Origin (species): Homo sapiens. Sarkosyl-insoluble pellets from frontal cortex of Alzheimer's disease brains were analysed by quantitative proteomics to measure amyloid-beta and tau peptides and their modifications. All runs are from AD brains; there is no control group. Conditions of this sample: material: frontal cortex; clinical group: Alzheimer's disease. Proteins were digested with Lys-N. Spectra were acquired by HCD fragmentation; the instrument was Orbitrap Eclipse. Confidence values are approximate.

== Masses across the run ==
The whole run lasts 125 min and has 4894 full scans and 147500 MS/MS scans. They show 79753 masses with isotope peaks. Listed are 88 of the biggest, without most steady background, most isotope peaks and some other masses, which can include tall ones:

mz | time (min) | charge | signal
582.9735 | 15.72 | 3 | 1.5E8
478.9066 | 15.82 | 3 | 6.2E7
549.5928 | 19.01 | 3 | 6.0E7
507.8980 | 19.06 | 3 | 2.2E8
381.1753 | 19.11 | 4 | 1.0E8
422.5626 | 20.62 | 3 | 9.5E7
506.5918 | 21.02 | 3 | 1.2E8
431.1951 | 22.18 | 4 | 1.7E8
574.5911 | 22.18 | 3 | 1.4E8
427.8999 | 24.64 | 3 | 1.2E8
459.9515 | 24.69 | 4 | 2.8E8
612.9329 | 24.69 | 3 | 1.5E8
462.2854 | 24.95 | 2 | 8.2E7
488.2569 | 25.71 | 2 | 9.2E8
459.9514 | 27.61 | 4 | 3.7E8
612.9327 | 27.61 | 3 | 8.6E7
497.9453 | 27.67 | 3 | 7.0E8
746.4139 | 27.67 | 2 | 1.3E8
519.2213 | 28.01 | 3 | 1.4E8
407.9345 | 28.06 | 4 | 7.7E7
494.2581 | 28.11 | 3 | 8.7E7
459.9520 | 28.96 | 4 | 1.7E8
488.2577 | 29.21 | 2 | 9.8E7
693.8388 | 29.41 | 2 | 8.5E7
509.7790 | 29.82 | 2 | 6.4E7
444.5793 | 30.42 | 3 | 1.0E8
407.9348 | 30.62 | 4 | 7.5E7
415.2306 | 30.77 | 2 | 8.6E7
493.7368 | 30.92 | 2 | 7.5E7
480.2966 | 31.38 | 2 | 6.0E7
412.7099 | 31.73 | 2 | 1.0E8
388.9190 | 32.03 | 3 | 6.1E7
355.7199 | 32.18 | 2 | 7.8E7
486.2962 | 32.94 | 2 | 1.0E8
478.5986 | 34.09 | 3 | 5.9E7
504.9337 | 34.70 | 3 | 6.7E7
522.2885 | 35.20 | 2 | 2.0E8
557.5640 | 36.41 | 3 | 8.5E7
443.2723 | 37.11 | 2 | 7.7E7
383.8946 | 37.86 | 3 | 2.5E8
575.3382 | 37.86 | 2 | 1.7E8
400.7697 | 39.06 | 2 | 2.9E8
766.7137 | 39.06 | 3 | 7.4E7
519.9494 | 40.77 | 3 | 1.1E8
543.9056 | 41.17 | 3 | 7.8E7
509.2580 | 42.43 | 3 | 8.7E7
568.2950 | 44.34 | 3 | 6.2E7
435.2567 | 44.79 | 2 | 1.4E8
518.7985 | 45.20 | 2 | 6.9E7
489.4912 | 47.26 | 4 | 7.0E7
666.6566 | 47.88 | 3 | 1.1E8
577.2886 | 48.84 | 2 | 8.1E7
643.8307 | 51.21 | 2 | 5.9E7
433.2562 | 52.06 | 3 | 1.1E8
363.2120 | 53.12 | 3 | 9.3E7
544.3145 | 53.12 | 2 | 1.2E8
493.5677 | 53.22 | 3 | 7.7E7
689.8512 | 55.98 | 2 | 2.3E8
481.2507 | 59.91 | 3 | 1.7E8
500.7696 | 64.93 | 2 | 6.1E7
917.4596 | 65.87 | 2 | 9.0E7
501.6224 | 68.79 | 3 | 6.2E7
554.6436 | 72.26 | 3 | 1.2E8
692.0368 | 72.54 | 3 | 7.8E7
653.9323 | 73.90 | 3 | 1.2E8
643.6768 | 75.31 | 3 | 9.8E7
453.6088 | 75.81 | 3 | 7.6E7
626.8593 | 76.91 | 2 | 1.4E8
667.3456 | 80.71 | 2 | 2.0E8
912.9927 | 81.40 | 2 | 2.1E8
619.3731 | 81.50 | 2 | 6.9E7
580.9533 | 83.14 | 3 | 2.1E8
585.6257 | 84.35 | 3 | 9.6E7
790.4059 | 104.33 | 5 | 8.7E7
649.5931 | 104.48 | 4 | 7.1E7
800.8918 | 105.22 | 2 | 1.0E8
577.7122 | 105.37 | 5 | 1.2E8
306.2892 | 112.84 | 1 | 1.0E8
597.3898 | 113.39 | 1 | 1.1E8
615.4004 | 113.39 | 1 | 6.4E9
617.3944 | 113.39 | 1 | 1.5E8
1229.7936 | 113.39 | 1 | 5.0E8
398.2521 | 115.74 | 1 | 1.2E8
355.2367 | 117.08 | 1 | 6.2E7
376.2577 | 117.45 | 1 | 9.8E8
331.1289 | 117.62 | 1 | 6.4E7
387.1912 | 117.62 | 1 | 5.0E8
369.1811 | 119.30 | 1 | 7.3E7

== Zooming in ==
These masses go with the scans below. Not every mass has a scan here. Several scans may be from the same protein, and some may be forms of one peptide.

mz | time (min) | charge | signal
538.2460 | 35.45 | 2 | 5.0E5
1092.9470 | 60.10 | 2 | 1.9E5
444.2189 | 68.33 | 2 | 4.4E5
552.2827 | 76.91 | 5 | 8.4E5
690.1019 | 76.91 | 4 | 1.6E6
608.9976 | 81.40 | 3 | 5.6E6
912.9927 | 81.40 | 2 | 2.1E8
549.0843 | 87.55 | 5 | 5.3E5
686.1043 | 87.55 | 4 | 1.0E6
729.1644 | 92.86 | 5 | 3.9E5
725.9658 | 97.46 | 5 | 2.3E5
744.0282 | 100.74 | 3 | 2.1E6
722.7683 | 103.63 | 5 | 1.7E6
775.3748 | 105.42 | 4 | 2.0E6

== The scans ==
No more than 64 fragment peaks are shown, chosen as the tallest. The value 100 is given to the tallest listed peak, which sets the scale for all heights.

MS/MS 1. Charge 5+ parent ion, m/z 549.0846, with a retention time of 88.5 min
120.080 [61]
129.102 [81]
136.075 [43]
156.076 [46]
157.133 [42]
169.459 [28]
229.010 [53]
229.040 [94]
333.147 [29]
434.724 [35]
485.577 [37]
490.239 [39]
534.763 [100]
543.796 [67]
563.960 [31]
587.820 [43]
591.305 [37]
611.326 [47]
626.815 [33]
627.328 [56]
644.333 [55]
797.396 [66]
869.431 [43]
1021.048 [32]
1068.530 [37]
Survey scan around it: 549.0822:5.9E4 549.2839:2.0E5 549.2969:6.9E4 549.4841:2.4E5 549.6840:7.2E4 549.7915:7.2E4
Interpretation: KVQRAVC[Carbamidomethyl]MLSNTTAIAEAWARLDH (good)
Source protein: Tubulin alpha-1A chain (TUBA1A, Q71U36) (or a close relative)
Peak assignments: 156.08: y1; 434.72: y7++; 485.58: y13+++; 490.24: y8-H2O++; 534.76: y9++; 543.80: b9++; 591.31: y10++; 611.33: y5; 626.82: y11++; 644.33: b11++; 797.40: y6; 1068.53: y9

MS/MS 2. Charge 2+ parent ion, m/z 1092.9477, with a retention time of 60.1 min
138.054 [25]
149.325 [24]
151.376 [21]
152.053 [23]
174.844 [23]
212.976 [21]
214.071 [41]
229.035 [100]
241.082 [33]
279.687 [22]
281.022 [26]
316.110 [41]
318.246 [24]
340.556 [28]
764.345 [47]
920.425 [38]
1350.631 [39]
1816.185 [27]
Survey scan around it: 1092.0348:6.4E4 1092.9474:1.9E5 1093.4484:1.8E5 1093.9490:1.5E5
Interpretation: KDYEEVGVDSVEGEGEEEGE (tentative)
Source protein: Tubulin alpha-1A chain (TUBA1A, Q71U36) (or a close relative), if the peptide is right
Peak assignments: 316.11: y3-H2O; 764.35: b6; 920.43: b8; 1350.63: b12

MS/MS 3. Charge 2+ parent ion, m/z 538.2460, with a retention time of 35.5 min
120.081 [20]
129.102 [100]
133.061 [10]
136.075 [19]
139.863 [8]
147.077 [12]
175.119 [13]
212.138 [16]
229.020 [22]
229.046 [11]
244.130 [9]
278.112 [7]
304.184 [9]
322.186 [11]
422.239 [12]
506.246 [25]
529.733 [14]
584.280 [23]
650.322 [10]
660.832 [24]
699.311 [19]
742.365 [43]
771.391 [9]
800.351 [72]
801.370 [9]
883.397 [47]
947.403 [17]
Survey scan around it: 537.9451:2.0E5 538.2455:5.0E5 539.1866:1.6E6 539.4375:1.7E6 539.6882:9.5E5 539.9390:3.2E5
Interpretation: KM[Oxidation]TDFDRF (firm)
Source protein: Large ribosomal subunit protein eL14 (RPL14, P50914)
Peak assignments: 120.08: immonium F; 212.14: b2-CH4SO; 322.19: y2; 506.25: p-CH4SO++; 529.73: p-NH3++; 584.28: y4; 699.31: y5; 800.35: y6; 883.40: y7-CH4SO; 947.40: y7

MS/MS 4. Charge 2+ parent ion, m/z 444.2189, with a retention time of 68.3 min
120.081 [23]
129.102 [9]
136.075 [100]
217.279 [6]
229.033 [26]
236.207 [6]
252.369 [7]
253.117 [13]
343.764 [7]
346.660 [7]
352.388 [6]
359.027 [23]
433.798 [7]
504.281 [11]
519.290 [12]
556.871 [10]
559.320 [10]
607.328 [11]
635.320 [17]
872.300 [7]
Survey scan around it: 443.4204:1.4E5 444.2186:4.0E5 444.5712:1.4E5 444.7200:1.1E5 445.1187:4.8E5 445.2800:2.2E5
Interpretation: KFDLMYA (good)
Source protein: Tubulin alpha-1A chain (TUBA1A, Q71U36) (or a close relative)
Peak assignments: 120.08: immonium F; 136.08: immonium Y; 253.12: y2; 504.28: b4; 607.33: a5; 635.32: b5

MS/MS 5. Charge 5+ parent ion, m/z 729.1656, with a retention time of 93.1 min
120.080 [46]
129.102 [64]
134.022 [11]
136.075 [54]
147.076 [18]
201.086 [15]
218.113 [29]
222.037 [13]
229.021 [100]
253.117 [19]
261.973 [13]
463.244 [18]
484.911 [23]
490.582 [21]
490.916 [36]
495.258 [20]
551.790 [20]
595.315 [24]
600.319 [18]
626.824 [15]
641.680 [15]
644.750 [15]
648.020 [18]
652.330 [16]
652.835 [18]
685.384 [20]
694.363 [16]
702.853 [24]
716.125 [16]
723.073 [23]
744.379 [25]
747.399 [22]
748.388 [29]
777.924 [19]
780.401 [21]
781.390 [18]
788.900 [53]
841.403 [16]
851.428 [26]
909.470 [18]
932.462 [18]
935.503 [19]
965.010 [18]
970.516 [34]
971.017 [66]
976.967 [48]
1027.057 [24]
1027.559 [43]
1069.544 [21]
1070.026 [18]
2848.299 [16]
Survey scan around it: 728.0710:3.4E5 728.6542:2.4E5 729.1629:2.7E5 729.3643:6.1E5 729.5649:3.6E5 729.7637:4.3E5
Interpretation: KVQRAVC[Carbamidomethyl]M[Oxidation]LSNTTAIAEAWARLDHKFDLM[Oxidation]YA (good)
Source protein: Tubulin alpha-1A chain (TUBA1A, Q71U36) (or a close relative)
Peak assignments: 120.08: immonium F; 136.08: immonium Y; 253.12: y2; 495.26: b8++; 551.79: b9++; 595.32: b10++; 652.33: b11++; 652.84: b11++ M+1; 702.85: b12++; 744.38: b13-H2O++; 780.40: y20+++; 788.90: b14++; 841.40: y13++; 932.46: y15-H2O++; 976.97: y16++

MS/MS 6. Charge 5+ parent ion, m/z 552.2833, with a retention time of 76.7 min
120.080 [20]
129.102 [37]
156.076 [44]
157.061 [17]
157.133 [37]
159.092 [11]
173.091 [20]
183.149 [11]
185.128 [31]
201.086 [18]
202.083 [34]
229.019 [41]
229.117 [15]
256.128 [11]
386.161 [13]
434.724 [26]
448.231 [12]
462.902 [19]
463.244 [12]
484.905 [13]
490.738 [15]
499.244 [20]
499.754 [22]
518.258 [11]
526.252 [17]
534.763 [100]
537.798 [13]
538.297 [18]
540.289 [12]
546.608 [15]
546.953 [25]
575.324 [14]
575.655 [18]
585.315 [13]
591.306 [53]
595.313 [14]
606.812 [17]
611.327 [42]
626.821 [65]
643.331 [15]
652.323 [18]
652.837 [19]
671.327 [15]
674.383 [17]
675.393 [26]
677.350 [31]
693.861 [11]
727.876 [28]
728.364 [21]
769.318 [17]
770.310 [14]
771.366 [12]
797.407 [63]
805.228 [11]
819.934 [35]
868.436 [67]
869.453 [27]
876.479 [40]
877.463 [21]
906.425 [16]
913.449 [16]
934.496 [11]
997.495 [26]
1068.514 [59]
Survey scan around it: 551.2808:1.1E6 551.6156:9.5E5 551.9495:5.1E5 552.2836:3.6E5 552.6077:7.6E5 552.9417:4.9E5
Relative to scan 1, this peptide measures about 15.99 Da heavier. Recurring here: that scan's y1, y5, y6, y7++, y9, y9++, y10++ and y11++. Moved by the same mass, divided by the ion's charge: scan 1's b11++ to 652.32.
Interpretation: KVQRAVC[Carbamidomethyl]M[Oxidation]LSNTTAIAEAWARLDH (firm)
Source protein: Tubulin alpha-1A chain (TUBA1A, Q71U36) (or a close relative)
Peak assignments: 156.08: y1; 157.13: int(AI-CO); 159.09: immonium W; 173.09: int(TA); 185.13: int(AI); 201.09: int(AE); 202.08: int(SN); 229.12: int(LD); 434.72: y7++; 490.74: y8-NH3++; 499.24: y8++; 526.25: y9-NH3++; 534.76: y9++; 540.29: y4; 591.31: y10++; 595.31: b10++; 611.33: y5; 626.82: y11++; 643.33: b11-H2O++; 652.32: b11++; 677.35: y12++; 693.86: b12-H2O++; 727.88: y13++; 797.41: y6; 868.44: y7; 997.50: y8; 1068.51: y9

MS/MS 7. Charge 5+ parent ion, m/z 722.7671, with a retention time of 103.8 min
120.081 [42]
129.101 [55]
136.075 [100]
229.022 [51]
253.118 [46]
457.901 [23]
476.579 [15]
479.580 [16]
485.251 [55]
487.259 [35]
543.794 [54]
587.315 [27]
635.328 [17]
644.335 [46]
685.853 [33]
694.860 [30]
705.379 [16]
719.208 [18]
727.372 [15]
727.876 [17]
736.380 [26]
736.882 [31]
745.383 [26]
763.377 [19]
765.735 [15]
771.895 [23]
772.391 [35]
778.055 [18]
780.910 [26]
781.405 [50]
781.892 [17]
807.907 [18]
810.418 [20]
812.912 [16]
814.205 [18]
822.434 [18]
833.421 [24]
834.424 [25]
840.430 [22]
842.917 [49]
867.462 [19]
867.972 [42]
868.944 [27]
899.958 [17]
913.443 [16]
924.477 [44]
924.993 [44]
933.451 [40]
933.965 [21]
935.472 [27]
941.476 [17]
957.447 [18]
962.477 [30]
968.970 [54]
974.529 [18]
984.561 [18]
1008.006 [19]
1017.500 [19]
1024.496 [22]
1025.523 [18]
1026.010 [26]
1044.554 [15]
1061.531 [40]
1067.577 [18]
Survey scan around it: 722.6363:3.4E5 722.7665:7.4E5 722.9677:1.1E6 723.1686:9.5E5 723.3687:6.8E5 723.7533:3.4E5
Against scan 1, this peptide measures about 868.41 Da heavier. Recurring here: that scan's b9++ and b11++. Moved by the same mass, divided by the ion's charge: that scan's y1 to 1024.50 (y8 here), y7++ to 868.94 (y14++ here), y9++ to 968.97 (y16++ here), y10++ to 1025.52 (y17++ here).
Interpretation: KVQRAVC[Carbamidomethyl]MLSNTTAIAEAWARLDHKFDLMYA (good)
Source protein: Tubulin alpha-1A chain (TUBA1A, Q71U36) (or a close relative)
Peak assignments: 120.08: immonium F; 136.08: immonium Y; 253.12: y2; 487.26: b8++; 543.79: b9++; 587.32: b10++; 635.33: b11-H2O++; 644.34: b11++; 685.85: b12-H2O++; 694.86: b12++; 736.38: b13-H2O++; 736.88: b13-NH3++; 745.38: b13++; 771.90: b14-H2O++; 772.39: b14-NH3++; 780.91: b14++; 833.42: y13++; 868.94: y14++; 933.45: y15++; 968.97: y16++; 1024.50: y8; 1025.52: y17++

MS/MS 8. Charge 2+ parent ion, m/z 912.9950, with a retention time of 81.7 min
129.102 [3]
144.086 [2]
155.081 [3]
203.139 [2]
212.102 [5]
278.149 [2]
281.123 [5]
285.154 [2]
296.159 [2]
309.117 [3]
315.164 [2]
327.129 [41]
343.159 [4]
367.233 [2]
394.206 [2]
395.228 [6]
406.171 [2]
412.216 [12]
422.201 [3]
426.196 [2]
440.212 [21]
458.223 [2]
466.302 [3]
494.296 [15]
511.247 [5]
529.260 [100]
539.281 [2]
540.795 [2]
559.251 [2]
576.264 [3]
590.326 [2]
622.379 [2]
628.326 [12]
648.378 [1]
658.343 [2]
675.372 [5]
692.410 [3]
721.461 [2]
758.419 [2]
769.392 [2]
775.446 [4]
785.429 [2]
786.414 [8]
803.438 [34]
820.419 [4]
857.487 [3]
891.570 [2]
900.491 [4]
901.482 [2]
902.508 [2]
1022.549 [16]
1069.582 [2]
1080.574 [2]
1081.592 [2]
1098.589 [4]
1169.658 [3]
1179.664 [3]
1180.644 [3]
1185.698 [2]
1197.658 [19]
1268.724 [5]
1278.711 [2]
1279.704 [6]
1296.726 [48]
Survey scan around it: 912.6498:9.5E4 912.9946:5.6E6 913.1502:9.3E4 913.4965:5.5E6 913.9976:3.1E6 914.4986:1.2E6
Interpretation: KVGINYQPPTVVPGGDLA (good)
Source protein: Tubulin alpha-1A chain (TUBA1A, Q71U36) (or a close relative)
Peak assignments: 155.08: int(PG); 203.14: y2; 212.10: int(PGG); 278.15: int(PPT-H2O); 285.15: int(GIN); 296.16: int(PPT); 327.13: int(PGGD); 343.16: int(GGDL); 395.23: int(PPTV); 406.17: int(NYQ); 440.21: int(PGGDL); 494.30: int(PPTVV); 511.25: y6-H2O; 529.26: y6; 540.80: b10-H2O++; 590.33: b11-H2O++; 628.33: y7; 775.45: a7; 785.43: b7-H2O; 786.41: b7-NH3; 803.44: b7; 900.49: b8; 1022.55: y11; 1080.57: b10-H2O; 1098.59: b10; 1169.66: a11; 1197.66: b11; 1268.72: a12; 1278.71: b12-H2O; 1279.70: b12-NH3; 1296.73: b12

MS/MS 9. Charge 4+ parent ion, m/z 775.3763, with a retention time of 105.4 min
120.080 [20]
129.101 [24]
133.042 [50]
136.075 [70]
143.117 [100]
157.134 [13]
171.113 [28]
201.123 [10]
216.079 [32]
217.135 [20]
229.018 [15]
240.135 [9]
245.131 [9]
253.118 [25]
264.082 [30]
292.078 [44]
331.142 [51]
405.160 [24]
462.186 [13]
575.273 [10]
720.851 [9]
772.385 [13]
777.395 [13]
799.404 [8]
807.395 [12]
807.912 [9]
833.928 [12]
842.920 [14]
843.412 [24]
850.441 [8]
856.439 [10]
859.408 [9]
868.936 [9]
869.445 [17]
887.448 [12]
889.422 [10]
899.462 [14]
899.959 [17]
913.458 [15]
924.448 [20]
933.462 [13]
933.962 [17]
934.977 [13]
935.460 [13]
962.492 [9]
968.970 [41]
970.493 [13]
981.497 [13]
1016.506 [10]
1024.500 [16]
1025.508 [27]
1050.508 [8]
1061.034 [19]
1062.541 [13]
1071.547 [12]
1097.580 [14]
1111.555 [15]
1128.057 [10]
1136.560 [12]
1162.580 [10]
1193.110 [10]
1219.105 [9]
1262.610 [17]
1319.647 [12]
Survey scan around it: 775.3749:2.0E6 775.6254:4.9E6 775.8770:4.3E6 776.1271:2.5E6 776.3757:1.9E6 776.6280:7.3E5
Relative to scan 7, the neutral mass is about 511.32 Da lighter. Shared peaks include scan 7's y2, y8, y14++, y15++, y16++ and y17++.
Interpretation: AVC[Carbamidomethyl]MLSNTTAIAEAWARLDHKFDLMYA (firm)
Source protein: Tubulin alpha-1A chain (TUBA1A, Q71U36) (or a close relative)
Peak assignments: 120.08: immonium F; 133.04: immonium C(cam); 136.08: immonium Y; 143.12: a2; 171.11: b2; 201.12: int(LS); 217.14: int(ML-CO); 245.13: int(ML); 253.12: y2; 264.08: int(C[Carbamidomethyl]M-CO); 292.08: int(C[Carbamidomethyl]M); 331.14: b3; 405.16: int(C[Carbamidomethyl]ML); 462.19: b4; 575.27: b5; 868.94: y14++; 869.45: y14++ M+1; 887.45: y7; 924.45: y15-H2O++; 933.46: y15++; 933.96: y15++ M+1; 968.97: y16++; 1016.51: y17-H2O++; 1024.50: y8; 1025.51: y17++; 1061.03: y18++; 1111.56: y19++; 1162.58: b11; 1219.11: y21++; 1262.61: y22++

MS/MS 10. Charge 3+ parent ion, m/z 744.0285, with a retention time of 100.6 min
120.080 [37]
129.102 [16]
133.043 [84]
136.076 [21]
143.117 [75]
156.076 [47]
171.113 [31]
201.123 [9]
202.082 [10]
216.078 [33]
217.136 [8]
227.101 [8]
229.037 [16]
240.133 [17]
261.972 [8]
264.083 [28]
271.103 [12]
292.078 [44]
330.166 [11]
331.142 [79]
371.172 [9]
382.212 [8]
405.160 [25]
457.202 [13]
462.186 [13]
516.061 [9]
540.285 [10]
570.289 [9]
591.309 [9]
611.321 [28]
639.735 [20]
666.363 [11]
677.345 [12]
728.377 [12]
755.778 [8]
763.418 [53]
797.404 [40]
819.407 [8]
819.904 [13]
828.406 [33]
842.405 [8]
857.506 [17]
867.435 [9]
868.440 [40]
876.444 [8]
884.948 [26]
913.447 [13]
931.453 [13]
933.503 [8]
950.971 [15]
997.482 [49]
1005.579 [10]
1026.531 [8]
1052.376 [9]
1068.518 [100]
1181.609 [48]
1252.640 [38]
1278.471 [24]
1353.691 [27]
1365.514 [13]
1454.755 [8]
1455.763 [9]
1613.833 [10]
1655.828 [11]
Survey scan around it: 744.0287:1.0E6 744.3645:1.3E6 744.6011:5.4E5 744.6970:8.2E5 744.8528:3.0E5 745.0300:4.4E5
Compared with scan 1, the neutral mass is about 511.32 Da lighter. Shared peaks include scan 1's y1, y5, y6, y9 and y10++.
Interpretation: AVC[Carbamidomethyl]MLSNTTAIAEAWARLDH (firm)
Source protein: Tubulin alpha-1A chain (TUBA1A, Q71U36) (or a close relative)
Peak assignments: 133.04: immonium C(cam); 143.12: a2; 156.08: y1; 171.11: b2; 201.12: int(LS); 202.08: int(SN); 264.08: int(C[Carbamidomethyl]M-CO); 271.10: y2; 292.08: int(C[Carbamidomethyl]M); 331.14: b3; 405.16: int(C[Carbamidomethyl]ML); 462.19: b4; 540.29: y4; 591.31: y10++; 611.32: y5; 677.35: y12++; 797.40: y6; 819.41: y15-H2O++; 819.90: y15-NH3++; 828.41: y15++; 868.44: y7; 876.44: y16-NH3++; 884.95: y16++; 997.48: y8; 1068.52: y9; 1181.61: y10; 1252.64: y11; 1353.69: y12; 1655.83: y15

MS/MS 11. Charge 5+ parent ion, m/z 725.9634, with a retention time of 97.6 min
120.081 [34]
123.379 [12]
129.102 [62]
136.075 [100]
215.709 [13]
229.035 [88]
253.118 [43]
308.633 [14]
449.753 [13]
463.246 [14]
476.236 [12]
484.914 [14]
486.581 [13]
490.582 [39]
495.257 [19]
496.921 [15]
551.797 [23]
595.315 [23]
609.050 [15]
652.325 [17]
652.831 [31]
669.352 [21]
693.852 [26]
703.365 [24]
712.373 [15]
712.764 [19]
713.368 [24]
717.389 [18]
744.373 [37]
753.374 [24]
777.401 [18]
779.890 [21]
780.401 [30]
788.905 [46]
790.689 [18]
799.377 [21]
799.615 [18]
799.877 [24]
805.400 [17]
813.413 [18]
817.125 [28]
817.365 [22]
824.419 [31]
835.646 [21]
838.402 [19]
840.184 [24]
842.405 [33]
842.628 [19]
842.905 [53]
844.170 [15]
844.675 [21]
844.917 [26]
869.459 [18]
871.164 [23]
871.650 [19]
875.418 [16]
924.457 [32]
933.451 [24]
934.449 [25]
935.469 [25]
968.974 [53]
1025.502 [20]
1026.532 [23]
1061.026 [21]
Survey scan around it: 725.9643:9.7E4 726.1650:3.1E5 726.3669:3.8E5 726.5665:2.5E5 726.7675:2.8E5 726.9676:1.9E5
Against scan 5, this peptide measures about 16.01 Da lighter. The peaks in common include that scan's b8++, b9++, b10++, b11++, b14++ and y2. Shifted by that mass, divided by the ion's charge: scan 5's y16++ to 968.97.
Interpretation: KVQRAVC[Carbamidomethyl]M[Oxidation]LSNTTAIAEAWARLDHKFDLMYA (good)
Source protein: Tubulin alpha-1A chain (TUBA1A, Q71U36) (or a close relative)
Peak assignments: 120.08: immonium F; 136.08: immonium Y; 253.12: y2; 495.26: b8++; 551.80: b9++; 595.32: b10++; 652.33: b11++; 693.85: b12-H2O++; 744.37: b13-H2O++; 753.37: b13++; 779.89: b14-H2O++; 780.40: b14-NH3++; 788.91: b14++; 824.42: y13-H2O++; 924.46: y15-H2O++; 933.45: y15++; 968.97: y16++; 1025.50: y17++; 1061.03: y18++

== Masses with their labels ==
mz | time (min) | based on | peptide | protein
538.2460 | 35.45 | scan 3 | KM[Oxidation]TDFDRF | RPL14
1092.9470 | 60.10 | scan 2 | KDYEEVGVDSVEGEGEEEGE (uncertain) | TUBA1A (or a close relative), if the peptide is right
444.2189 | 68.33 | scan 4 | KFDLMYA | TUBA1A (or a close relative)
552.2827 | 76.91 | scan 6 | KVQRAVC[Carbamidomethyl]M[Oxidation]LSNTTAIAEAWARLDH | TUBA1A (or a close relative)
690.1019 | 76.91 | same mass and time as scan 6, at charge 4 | KVQRAVC[Carbamidomethyl]M[Oxidation]LSNTTAIAEAWARLDH | TUBA1A (or a close relative)
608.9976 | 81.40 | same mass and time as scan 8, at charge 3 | KVGINYQPPTVVPGGDLA | TUBA1A (or a close relative)
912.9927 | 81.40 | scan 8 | KVGINYQPPTVVPGGDLA | TUBA1A (or a close relative)
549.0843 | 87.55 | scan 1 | KVQRAVC[Carbamidomethyl]MLSNTTAIAEAWARLDH | TUBA1A (or a close relative)
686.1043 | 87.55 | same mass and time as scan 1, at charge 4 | KVQRAVC[Carbamidomethyl]MLSNTTAIAEAWARLDH | TUBA1A (or a close relative)
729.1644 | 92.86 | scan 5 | KVQRAVC[Carbamidomethyl]M[Oxidation]LSNTTAIAEAWARLDHKFDLM[Oxidation]YA | TUBA1A (or a close relative)
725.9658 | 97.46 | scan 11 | KVQRAVC[Carbamidomethyl]M[Oxidation]LSNTTAIAEAWARLDHKFDLMYA | TUBA1A (or a close relative)
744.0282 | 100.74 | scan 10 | AVC[Carbamidomethyl]MLSNTTAIAEAWARLDH | TUBA1A (or a close relative)
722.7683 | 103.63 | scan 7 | KVQRAVC[Carbamidomethyl]MLSNTTAIAEAWARLDHKFDLMYA | TUBA1A (or a close relative)
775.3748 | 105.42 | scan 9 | AVC[Carbamidomethyl]MLSNTTAIAEAWARLDHKFDLMYA | TUBA1A (or a close relative)

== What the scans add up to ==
- Scans 1, 4, 5, 6, 7, 8, 9, 10 and 11: 6 peptides of Tubulin alpha-1A chain (TUBA1A, Q71U36). These scans cover residues 352-400 of its 451 residues. Each could also come from a close relative. Scan 2 may belong here too.